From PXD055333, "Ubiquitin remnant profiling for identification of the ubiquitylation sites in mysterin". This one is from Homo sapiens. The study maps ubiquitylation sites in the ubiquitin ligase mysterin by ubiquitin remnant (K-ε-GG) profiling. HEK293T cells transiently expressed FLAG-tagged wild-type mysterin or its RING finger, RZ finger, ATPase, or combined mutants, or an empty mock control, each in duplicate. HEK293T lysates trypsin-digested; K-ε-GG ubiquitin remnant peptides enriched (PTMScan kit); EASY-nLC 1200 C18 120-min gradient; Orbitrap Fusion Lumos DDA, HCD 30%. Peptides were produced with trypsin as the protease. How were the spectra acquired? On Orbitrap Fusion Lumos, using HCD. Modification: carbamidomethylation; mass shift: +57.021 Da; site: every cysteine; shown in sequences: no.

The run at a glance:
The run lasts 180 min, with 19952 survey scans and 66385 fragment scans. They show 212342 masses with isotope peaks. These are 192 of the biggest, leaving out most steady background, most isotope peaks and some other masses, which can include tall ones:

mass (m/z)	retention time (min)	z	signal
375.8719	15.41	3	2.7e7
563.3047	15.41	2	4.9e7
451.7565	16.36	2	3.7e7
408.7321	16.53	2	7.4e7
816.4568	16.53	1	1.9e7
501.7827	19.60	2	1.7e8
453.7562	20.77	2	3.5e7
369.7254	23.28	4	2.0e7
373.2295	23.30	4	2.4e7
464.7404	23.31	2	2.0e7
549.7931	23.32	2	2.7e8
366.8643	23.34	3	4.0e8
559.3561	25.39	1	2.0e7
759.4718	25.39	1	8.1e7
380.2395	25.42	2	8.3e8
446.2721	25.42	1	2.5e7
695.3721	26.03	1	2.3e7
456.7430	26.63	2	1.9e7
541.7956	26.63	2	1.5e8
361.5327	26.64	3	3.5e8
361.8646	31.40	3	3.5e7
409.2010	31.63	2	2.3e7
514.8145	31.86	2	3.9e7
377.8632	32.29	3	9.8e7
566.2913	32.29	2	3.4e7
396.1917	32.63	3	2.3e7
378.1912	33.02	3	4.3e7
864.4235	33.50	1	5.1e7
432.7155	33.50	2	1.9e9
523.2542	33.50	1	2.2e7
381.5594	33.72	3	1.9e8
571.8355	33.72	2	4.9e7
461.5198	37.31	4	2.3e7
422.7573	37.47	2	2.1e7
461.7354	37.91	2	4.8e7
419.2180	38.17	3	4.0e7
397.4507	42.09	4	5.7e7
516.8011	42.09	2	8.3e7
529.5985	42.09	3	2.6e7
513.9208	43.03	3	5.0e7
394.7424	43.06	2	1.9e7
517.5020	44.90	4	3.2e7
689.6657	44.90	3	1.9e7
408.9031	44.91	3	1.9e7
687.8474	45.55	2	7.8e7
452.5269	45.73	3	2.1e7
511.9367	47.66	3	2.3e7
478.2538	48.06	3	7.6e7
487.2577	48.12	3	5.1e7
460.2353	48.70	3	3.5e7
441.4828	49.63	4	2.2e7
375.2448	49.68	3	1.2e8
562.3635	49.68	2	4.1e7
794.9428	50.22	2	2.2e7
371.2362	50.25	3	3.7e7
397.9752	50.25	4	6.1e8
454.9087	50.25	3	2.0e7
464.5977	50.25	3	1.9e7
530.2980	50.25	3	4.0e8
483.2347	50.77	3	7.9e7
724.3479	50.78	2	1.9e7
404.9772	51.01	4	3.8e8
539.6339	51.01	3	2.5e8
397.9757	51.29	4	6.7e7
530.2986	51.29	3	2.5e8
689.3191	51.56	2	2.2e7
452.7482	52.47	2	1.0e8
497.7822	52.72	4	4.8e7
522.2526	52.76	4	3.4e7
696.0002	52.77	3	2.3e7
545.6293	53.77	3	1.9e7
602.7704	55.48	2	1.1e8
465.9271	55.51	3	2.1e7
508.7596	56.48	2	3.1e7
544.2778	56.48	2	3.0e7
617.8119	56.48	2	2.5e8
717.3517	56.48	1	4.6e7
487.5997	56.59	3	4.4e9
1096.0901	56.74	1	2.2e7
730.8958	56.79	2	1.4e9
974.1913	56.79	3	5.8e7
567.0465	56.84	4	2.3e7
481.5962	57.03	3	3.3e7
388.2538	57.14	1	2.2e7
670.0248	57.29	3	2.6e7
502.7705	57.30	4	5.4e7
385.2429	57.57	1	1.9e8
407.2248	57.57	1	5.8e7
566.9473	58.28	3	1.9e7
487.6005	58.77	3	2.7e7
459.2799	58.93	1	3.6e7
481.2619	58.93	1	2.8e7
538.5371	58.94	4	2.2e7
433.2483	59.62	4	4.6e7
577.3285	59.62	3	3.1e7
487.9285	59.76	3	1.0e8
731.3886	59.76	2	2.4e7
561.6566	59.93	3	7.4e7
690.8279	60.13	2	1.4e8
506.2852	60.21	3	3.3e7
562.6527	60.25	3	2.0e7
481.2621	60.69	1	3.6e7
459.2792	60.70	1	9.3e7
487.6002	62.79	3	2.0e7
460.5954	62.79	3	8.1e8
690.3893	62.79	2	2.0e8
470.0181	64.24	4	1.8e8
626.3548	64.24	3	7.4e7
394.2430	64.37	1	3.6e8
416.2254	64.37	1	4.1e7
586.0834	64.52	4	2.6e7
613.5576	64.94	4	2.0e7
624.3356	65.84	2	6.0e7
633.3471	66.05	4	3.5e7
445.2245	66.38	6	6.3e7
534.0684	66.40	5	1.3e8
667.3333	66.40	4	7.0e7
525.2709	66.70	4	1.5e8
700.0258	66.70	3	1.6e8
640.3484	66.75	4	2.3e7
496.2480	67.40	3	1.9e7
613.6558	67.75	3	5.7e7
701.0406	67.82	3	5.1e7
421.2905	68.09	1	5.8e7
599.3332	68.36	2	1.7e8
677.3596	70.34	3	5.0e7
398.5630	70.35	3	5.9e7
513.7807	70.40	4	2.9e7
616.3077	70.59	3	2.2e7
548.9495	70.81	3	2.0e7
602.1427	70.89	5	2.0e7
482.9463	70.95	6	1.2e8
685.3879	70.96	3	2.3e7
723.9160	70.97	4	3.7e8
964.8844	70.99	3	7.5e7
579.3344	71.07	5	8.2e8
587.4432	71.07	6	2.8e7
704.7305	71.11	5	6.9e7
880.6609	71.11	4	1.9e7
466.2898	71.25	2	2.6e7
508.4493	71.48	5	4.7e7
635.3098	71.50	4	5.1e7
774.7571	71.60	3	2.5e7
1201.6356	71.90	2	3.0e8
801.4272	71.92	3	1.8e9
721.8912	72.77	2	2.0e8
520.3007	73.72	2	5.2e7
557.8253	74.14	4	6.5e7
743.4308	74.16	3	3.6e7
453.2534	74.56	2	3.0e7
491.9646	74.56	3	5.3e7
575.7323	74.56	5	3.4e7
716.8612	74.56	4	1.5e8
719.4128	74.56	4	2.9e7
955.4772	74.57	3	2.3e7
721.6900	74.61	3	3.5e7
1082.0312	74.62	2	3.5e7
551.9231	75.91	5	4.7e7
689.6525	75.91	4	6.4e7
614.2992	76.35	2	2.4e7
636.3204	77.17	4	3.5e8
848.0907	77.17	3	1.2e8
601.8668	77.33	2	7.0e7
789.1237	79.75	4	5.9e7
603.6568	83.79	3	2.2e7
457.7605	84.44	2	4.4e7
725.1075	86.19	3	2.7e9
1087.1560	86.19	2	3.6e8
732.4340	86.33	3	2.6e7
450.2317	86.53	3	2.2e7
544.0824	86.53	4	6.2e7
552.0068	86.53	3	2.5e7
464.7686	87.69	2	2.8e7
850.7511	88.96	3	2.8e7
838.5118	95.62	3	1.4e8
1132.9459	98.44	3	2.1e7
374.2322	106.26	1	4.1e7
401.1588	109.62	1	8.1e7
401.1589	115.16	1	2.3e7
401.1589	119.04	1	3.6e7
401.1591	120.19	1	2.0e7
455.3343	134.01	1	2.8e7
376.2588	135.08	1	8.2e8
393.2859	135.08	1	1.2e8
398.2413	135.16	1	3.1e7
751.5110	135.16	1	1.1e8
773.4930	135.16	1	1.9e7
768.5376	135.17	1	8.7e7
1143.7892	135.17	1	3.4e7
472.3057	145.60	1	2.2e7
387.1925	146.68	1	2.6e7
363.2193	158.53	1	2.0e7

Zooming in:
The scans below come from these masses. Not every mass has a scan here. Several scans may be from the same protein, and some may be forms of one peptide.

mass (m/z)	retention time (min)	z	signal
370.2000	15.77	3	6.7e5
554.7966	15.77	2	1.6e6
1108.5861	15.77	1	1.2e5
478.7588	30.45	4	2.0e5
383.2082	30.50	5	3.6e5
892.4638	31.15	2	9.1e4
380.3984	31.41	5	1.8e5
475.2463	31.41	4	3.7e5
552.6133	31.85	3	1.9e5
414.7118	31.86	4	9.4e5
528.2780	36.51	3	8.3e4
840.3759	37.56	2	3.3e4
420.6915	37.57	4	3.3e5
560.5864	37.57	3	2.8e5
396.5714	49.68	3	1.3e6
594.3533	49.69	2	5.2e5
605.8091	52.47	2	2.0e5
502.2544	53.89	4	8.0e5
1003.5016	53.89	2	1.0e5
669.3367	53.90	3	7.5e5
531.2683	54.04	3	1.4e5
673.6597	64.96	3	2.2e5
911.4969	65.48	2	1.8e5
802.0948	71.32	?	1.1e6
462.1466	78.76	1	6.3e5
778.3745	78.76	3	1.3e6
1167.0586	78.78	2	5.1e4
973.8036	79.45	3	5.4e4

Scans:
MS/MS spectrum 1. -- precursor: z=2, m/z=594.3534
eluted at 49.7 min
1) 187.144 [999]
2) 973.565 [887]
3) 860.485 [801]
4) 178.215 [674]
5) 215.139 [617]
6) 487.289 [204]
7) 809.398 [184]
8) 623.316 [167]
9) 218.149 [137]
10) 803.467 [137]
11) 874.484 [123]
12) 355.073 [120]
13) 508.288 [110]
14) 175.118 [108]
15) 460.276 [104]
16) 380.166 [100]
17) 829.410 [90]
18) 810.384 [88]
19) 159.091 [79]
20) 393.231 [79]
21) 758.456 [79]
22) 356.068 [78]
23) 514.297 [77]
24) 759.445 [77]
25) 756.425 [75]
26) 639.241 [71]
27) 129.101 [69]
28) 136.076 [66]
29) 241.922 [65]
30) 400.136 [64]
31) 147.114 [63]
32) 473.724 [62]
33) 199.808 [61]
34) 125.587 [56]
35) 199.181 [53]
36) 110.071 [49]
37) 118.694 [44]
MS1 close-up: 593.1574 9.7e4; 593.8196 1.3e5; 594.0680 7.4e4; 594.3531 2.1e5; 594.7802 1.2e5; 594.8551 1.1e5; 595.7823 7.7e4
Identified fragments: y(1) +K 147.114, y(2) +A 218.149, y(4) +LE 460.276, y(6) +TK[GG] 803.467, y(7) +G 860.485, y(8) +L 973.565, y(8)++ 487.289, b(2) +TL 215.139, y(1)-H2O 129.101, y(6)-H2O++ 393.231, a(2) 187.144, int LGTK[GG] 514.297
Peptide matches: {"TLLGTK[GG]LEAK": "very strong, 99%"}
From: TNF receptor-associated factor 2 (TRAF2, Q12933)

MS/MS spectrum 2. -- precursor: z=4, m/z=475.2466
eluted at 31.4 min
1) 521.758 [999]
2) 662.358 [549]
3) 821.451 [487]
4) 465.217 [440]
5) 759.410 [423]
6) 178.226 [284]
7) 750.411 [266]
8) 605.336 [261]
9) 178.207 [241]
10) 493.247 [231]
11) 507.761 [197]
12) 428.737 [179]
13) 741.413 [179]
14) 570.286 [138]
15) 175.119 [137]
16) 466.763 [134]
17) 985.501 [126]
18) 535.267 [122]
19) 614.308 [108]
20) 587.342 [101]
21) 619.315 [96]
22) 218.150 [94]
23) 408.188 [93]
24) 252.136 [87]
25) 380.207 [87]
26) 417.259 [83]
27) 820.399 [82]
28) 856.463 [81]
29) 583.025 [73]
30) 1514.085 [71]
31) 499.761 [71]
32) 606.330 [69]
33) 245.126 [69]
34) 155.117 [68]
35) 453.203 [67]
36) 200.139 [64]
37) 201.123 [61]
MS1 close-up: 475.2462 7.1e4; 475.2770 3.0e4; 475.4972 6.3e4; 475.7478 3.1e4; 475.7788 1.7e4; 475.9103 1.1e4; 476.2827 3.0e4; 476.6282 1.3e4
Identified fragments: y(1) +R 175.119, y(2) +K[GG] 417.259, y(4) +ST 605.336, y(5) +G 662.358, y(6) +P 759.410, y(6)++ 380.207, y(7) +P 856.463, y(7)++ 428.737, b(7)++ 465.217, b(8)++ +L 521.758, b(9)++ +P 570.286, int PPG 252.136, int PHHEL 614.308
Peptide matches: {"K[GG]GEPHHELPPGSTK[GG]R": "strong, 85%"}
From: Cellular tumor antigen p53 (TP53, P04637)

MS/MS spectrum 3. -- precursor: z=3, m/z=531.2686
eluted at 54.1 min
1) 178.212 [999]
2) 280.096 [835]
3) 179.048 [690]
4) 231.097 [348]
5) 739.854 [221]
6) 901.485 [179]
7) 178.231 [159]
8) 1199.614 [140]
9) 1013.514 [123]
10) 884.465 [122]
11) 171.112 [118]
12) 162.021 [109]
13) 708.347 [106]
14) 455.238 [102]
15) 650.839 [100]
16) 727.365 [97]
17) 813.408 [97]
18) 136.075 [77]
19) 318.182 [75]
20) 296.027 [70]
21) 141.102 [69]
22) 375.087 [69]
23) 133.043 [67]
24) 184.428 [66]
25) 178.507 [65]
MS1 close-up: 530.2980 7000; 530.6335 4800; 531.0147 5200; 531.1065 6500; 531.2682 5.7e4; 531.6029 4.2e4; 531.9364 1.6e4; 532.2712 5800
Identified fragments: y(1) +C 179.048, y(2) +T 280.096, y(13)++ 739.854, b(2) +LG 171.112, b(3) +F 318.182, b(9) 884.465, int GFLH 455.238, C(cam) immonium 133.043
Peptide matches: {"LGFLHSGTAK[GG]SVTC": "strong, 90%"}
From: Cellular tumor antigen p53 (TP53, P04637)

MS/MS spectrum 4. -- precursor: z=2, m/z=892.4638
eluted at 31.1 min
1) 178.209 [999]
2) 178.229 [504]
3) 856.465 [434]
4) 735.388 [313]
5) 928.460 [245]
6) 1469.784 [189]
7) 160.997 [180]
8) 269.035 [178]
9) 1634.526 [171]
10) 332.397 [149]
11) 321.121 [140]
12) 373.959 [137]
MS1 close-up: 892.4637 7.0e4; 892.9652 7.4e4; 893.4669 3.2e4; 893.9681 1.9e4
Identified fragments: y(7) 856.465, y(12) 1469.784, y(12)++ 735.388, b(8) 928.460
Peptide matches: {"KGEPHHELPPGSTK[GG]R": "weak, 60%"}
From: Cellular tumor antigen p53 (TP53, P04637), if the peptide is right

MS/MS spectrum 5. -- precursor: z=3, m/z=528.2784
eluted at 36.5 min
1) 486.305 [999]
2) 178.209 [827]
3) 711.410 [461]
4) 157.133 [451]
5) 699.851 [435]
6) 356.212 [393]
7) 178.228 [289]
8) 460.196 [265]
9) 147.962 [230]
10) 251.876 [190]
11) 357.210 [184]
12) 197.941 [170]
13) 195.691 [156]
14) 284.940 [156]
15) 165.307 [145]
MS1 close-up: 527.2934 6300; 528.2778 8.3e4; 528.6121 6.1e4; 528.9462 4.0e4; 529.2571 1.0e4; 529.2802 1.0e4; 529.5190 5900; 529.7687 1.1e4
Identified fragments: y(3) +PK[GG]K 486.305, y(5) +PQ 711.410, y(5)++ 356.212, y(12)++ 699.851, a(2) 157.133
Peptide matches: {"ALPNNTSSSPQPK[GG]K": "weak, 40%", "ALPNNTSSSPQPKK[GG]": "very weak, 20%"}
From: Cellular tumor antigen p53 (TP53, P04637), if the peptide is right

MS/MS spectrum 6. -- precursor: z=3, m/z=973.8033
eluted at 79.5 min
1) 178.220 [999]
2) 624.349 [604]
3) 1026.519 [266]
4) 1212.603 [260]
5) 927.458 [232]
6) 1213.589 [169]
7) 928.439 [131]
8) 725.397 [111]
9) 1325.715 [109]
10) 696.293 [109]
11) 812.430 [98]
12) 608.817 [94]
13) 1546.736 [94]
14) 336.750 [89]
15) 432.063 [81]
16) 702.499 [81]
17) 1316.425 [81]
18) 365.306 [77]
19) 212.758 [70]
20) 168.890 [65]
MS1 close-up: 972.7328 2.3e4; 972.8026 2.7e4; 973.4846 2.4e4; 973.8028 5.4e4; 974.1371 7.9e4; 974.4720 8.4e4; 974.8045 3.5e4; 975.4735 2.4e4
Identified fragments: y(6) 624.349, y(7) +T 725.397, y(8) +S 812.430, y(9) +D 927.458, y(10) +V 1026.519, y(11) +W 1212.603, b(5) 696.293
Peptide matches: {"M[Oxidation]FCQLAK[GG]TCPVQLWVDSTPPPGTR": "strong, 90%"}
From: Cellular tumor antigen p53 (TP53, P04637)

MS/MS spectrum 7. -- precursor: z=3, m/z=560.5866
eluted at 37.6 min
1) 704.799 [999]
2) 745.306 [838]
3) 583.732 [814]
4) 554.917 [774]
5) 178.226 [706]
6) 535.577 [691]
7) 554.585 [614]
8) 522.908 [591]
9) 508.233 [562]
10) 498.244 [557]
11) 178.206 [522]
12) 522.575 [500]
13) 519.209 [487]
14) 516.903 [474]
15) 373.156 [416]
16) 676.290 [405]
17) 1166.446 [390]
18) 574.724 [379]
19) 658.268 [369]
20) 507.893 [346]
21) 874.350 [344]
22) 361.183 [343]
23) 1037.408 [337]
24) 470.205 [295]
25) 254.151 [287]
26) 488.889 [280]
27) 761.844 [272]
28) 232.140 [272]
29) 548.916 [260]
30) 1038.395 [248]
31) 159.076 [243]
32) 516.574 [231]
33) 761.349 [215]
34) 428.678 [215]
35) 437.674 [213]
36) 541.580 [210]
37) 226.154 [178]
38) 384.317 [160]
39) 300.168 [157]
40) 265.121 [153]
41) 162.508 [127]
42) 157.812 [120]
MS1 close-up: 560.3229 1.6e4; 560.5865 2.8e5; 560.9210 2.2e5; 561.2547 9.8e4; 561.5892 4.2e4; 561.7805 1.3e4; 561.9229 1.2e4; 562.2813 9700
Identified fragments: y(2) +GR 232.140, y(3) +E 361.183, y(4) +H 498.244, y(5) +C 658.268, y(6) +S 745.306, y(6)++ 373.156, y(7) +E 874.350, y(7)++ 437.674, y(8) +Y 1037.408, y(8)++ 519.209, y(9) +E 1166.446, y(9)++ 583.732, y(10)++ +K[GG] 704.799, y(10)+++ 470.205, y(11)++ +L 761.349, y(11)+++ 507.893, y(12)+++ +T 541.580, b(2) +GT 159.076, y(7)-H2O++ 428.678, y(9)-H2O++ 574.724, b(3)-H2O 254.151, precursor-H2O+++ 554.585, precursor-NH3+++ 554.917, y(11)+++ isotope 508.233, y(11)++ isotope 761.844
Peptide matches: {"GTLK[GG]EYESCHEGR": "very strong, 99%"}
From: TNF receptor-associated factor 2 (TRAF2, Q12933)

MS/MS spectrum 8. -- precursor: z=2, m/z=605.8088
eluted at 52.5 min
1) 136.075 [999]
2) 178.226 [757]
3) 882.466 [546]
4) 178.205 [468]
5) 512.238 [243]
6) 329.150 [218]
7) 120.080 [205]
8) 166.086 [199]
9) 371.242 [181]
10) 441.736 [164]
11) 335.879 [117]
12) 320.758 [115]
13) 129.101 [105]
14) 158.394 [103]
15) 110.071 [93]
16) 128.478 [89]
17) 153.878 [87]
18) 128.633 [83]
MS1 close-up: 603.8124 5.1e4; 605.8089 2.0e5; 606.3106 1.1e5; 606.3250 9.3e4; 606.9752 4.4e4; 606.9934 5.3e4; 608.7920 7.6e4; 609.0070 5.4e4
Identified fragments: y(1) +F 166.086, y(2) +Y 329.150, b(2) +KK[GG] 371.242, b(7) 882.466, b(7)++ 441.736, int PLDGE 512.238, F immonium 120.080, Y immonium 136.075
Peptide matches: {"KK[GG]PLDGEYF": "weak, 50%", "K[GG]KPLDGEYF": "very weak, 20%"}
From: Cellular tumor antigen p53 (TP53, P04637), if the peptide is right

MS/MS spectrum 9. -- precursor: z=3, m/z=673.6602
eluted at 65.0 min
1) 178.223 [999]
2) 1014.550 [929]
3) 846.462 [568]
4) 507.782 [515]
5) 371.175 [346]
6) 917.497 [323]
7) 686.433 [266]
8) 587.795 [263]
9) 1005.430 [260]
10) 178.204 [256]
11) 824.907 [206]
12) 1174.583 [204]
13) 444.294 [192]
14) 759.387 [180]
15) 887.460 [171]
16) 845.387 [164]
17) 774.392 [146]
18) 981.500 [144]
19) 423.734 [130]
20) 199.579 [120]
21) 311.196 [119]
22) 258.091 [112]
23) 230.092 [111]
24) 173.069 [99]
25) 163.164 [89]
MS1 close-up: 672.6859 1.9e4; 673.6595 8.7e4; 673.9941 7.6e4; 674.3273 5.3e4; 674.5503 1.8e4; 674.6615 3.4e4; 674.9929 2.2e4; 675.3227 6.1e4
Identified fragments: y(4) 444.294, y(5) +K[GG] 686.433, y(6) +C 846.462, y(6)++ 423.734, y(7) +A 917.497, y(8) +P 1014.550, y(8)++ 507.782, y(9) +C 1174.583, y(9)++ 587.795, y(12)++ +LTE 759.387, y(13)++ +M 824.907, b(2) +CP 258.091, b(3) +L 371.175, b(7) 845.387, b(8) +C 1005.430, a(2) 230.092
Peptide matches: {"CPLMLTECPACK[GG]GLVR": "very strong, 99%"}
From: TNF receptor-associated factor 2 (TRAF2, Q12933)

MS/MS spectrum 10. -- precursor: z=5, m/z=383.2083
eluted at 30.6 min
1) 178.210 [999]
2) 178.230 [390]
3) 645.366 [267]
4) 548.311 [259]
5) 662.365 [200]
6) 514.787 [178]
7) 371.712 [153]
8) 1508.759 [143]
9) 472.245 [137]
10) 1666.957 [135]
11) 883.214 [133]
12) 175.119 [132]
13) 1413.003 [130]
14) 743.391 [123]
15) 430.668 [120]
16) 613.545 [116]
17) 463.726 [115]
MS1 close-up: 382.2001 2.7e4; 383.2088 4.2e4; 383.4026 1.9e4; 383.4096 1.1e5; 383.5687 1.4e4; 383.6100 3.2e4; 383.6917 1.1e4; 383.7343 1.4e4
Identified fragments: y(1) +R 175.119, y(5) 548.311, y(6) +P 645.366, y(7)++ +P 371.712, b(13) 1508.759
Peptide matches: {"KK[GG]GEPHHELPPGSTKR": "weak, 50%", "K[GG]KGEPHHELPPGSTKR": "weak, 40%"}
From: Cellular tumor antigen p53 (TP53, P04637)

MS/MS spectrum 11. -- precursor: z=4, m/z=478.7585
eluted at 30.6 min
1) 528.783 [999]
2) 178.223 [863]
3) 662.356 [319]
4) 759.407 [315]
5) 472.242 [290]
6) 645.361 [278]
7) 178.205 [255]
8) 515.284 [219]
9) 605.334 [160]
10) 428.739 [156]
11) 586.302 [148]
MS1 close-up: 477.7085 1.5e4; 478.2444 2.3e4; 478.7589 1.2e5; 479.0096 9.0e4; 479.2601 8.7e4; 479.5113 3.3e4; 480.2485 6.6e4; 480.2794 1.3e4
Compared with scan 2, the neutral mass is about 14.05 Da heavier. Shared peaks include that scan's y(4), y(5), y(6) and y(7)++. Shifted by that mass, divided by the ion's charge: that scan's b(7)++ to 472.242 (b(8)++ here), b(8)++ to 528.783 (b(9)++ here).
Identified fragments: y(4) 605.334, y(5) +G 662.356, y(6) +P 759.407, y(7)++ +P 428.739, b(8)++ 472.242, b(9)++ +L 528.783
Peptide matches: {"KKGEPHHELPPGSTK[GG]R": "strong, 90%"}
From: Cellular tumor antigen p53 (TP53, P04637)

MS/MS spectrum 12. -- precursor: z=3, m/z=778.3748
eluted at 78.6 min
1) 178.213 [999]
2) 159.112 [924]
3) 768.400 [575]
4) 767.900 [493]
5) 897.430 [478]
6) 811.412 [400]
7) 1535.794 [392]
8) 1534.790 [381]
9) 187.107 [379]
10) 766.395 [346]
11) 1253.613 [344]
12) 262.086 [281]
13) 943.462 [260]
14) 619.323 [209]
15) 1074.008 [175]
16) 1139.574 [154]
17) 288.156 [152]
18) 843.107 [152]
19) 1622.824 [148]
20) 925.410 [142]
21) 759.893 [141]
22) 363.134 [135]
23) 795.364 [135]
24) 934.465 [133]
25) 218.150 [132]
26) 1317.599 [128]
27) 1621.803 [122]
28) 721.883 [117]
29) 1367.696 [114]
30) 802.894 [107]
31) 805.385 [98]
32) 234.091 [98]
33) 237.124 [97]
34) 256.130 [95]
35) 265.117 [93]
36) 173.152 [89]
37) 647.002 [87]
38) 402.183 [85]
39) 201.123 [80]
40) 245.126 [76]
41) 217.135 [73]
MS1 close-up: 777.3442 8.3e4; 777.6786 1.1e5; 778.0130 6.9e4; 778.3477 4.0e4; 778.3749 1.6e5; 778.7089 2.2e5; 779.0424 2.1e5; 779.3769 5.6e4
Identified fragments: y(2) +AK 218.150, y(5) +CQL 619.323, y(6) +F 766.395, y(7) +M 897.430, y(8) +K[GG] 1139.574, y(9) +N 1253.613, y(12) +PAL 1534.790, y(12)++ 767.900, y(13) +S 1621.803, y(13)++ 811.412, y(15)++ +TY 943.462, y(17)++ +TC 1074.008, b(2) +SV 187.107, b(3) +T 288.156, y(2)-NH3 201.123, y(13)-NH3++ 802.894, y(15)-H2O++ 934.465, a(2) 159.112, int TC-CO 234.091, int TY-CO 237.124, int SPA 256.130, int TC 262.086, int TY 265.117, int TCT 363.134, int CQL 402.183, y(12)++ isotope 768.400, y(12) isotope 1535.794
Peptide matches: {"SVTCTYSPALNK[GG]MFCQLAK": "very strong, 99%"}
From: Cellular tumor antigen p53 (TP53, P04637)

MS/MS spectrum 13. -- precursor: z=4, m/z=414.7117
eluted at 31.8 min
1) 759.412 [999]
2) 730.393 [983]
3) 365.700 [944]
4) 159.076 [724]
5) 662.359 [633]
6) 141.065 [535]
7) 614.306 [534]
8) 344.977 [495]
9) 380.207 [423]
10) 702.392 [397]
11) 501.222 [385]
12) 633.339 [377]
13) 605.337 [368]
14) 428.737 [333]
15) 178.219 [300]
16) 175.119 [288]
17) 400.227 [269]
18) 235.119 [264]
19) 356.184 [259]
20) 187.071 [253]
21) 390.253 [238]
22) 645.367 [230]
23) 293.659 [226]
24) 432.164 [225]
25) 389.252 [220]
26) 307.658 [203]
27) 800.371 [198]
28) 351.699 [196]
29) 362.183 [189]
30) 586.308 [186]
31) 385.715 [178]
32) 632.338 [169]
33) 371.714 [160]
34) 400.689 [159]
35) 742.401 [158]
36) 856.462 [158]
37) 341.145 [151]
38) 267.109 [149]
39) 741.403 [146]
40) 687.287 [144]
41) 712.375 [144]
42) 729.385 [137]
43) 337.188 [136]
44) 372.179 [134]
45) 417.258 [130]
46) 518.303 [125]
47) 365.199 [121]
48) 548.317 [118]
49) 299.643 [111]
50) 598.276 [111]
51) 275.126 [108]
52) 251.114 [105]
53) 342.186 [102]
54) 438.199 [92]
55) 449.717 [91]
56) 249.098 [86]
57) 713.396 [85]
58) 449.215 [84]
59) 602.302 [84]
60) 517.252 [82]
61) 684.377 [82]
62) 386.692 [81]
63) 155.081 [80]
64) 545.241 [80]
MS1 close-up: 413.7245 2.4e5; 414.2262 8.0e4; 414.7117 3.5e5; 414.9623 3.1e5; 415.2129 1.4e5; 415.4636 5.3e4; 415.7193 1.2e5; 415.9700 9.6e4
Against scan 2, this peptide measures about 242.14 Da lighter. Shared peaks include that scan's y(1), y(2), y(4), y(5), y(6), y(6)++, y(7) and y(7)++. Shifted by that mass, divided by the ion's charge: that scan's b(8)++ to 400.689 (b(7)++ here), b(9)++ to 449.215 (b(8)++ here).
Identified fragments: y(1) +R 175.119, y(2) +K[GG] 417.258, y(3) +T 518.303, y(4) +S 605.337, y(5) +G 662.359, y(6) +P 759.412, y(6)++ 380.207, y(7) +P 856.462, y(7)++ 428.737, b(2) +GE 187.071, b(6) 687.287, b(7) +L 800.371, b(7)++ 400.689, b(8)++ +P 449.215, y(2)-NH3 400.227, y(6)-H2O 741.403, b(10)-H2O++ 517.252, a(2) 159.076, int PHH 372.179, int EPHH 501.222, int PHHEL 614.306, b(8)++ isotope 449.717
Peptide matches: {"GEPHHELPPGSTK[GG]R": "very strong, 99%"}
From: Cellular tumor antigen p53 (TP53, P04637)

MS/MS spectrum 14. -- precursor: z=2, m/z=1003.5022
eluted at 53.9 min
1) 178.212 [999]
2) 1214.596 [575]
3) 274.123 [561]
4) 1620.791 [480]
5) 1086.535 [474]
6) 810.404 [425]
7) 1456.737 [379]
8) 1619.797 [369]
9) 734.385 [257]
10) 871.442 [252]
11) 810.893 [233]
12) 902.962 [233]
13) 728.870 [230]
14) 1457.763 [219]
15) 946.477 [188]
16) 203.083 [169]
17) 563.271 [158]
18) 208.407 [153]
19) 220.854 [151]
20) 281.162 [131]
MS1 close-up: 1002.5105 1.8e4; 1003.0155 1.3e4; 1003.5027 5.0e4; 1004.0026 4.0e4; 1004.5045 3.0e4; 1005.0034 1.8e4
Identified fragments: y(6) 734.385, y(7) +H 871.442, y(9) +SQ 1086.535, y(10) +Q 1214.596, y(11) +K[GG] 1456.737, y(11)++ 728.870, y(12) +Y 1619.797, y(12)++ 810.404, b(2) +AM 203.083, b(3) +A 274.123, y(12) isotope 1620.791
Peptide matches: {"AMAIYK[GG]QSQHMTEVVR": "very strong, 99%"}
From: Cellular tumor antigen p53 (TP53, P04637)

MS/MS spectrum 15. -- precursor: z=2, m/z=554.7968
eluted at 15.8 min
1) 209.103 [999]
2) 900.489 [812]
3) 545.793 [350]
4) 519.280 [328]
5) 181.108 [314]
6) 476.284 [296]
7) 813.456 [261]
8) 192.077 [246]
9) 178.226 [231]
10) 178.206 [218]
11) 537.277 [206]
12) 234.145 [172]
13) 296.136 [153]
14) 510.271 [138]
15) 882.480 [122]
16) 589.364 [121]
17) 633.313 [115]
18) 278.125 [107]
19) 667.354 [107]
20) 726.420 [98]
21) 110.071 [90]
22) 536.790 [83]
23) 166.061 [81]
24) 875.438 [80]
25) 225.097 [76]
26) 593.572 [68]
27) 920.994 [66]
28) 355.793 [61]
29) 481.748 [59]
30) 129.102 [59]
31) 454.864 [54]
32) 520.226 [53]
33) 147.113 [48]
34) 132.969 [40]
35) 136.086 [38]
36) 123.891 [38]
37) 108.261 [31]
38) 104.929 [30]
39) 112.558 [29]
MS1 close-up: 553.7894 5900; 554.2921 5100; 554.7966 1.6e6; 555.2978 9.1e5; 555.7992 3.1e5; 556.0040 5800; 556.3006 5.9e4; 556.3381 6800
Identified fragments: y(1) +K 147.113, y(2) +S 234.145, y(3) +K[GG] 476.284, y(4) +L 589.364, y(5) +H 726.420, y(6) +S 813.456, y(7) +S 900.489, y(8)++ +H 519.280, b(2) +AH 209.103, b(3) +S 296.136, b(5) +SH 520.226, b(6) +L 633.313, b(7) +K[GG] 875.438, b(8)++ +S 481.748, y(1)-H2O 129.102, y(7)-H2O 882.480, y(8)-H2O++ 510.271, b(3)-H2O 278.125, a(2) 181.108, precursor-H2O++ 545.793, int HS 225.097, H immonium 110.071
Peptide matches: {"AHSSHLK[GG]SK": "very strong, 99%"}
From: Cellular tumor antigen p53 (TP53, P04637)

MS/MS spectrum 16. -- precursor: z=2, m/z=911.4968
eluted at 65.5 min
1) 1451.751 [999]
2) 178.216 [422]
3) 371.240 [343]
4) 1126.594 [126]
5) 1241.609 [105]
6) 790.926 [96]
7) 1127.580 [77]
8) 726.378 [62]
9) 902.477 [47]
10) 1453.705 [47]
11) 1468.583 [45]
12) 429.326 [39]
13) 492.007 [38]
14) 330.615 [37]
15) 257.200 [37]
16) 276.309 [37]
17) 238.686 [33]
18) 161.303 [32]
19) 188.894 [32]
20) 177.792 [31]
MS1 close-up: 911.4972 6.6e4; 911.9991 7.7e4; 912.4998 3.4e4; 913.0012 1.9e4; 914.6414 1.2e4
Identified fragments: y(9) 1126.594, y(10) +D 1241.609, y(12) +PL 1451.751, y(12)++ 726.378, b(2) +K[GG]K 371.240
Peptide matches: {"K[GG]KPLDGEYFTLQIR": "weak, 50%", "KK[GG]PLDGEYFTLQIR": "very weak, 10%"}
From: Cellular tumor antigen p53 (TP53, P04637), if the peptide is right

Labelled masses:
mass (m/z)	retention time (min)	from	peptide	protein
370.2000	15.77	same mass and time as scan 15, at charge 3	AHSSHLK[GG]SK	TP53
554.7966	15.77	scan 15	AHSSHLK[GG]SK	TP53
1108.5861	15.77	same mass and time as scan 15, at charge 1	AHSSHLK[GG]SK	TP53
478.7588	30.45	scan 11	KKGEPHHELPPGSTK[GG]R	TP53
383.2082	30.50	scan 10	KK[GG]GEPHHELPPGSTKR (site uncertain)	TP53
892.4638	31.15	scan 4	KGEPHHELPPGSTK[GG]R (uncertain)	TP53, if the peptide is right
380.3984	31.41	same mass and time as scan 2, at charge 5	K[GG]GEPHHELPPGSTK[GG]R	TP53
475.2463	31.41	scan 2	K[GG]GEPHHELPPGSTK[GG]R	TP53
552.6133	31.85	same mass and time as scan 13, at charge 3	GEPHHELPPGSTK[GG]R	TP53
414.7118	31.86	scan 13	GEPHHELPPGSTK[GG]R	TP53
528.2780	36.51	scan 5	ALPNNTSSSPQPK[GG]K (only a guess)	TP53, if the peptide is right
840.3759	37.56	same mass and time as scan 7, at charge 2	GTLK[GG]EYESCHEGR	TRAF2
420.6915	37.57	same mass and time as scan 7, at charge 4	GTLK[GG]EYESCHEGR	TRAF2
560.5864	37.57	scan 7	GTLK[GG]EYESCHEGR	TRAF2
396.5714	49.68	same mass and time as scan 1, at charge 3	TLLGTK[GG]LEAK	TRAF2
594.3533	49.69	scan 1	TLLGTK[GG]LEAK	TRAF2
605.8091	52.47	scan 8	KK[GG]PLDGEYF (uncertain)	TP53, if the peptide is right
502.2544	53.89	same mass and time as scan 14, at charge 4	AMAIYK[GG]QSQHMTEVVR	TP53
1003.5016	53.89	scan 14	AMAIYK[GG]QSQHMTEVVR	TP53
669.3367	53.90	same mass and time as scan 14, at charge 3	AMAIYK[GG]QSQHMTEVVR	TP53
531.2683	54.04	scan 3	LGFLHSGTAK[GG]SVTC	TP53
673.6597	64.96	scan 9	CPLMLTECPACK[GG]GLVR	TRAF2
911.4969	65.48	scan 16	K[GG]KPLDGEYFTLQIR (uncertain)	TP53, if the peptide is right
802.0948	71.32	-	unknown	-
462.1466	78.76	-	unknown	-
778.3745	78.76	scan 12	SVTCTYSPALNK[GG]MFCQLAK	TP53
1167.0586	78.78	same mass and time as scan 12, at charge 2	SVTCTYSPALNK[GG]MFCQLAK	TP53
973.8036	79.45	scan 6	M[Oxidation]FCQLAK[GG]TCPVQLWVDSTPPPGTR	TP53

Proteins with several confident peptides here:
- Scans 1, 7 and 9: 3 peptides of TNF receptor-associated factor 2 (TRAF2, Q12933). These scans cover residues 22-31 and 116-144 of its 501 residues.
- Scans 2, 3, 6, 10, 11, 12, 13, 14 and 15: 8 peptides of Cellular tumor antigen p53 (TP53, P04637). These scans cover residues 111-156, 159-174, 291-306 and 364-372 of its 393 residues. Scans 4, 5, 8 and 16 may belong here too.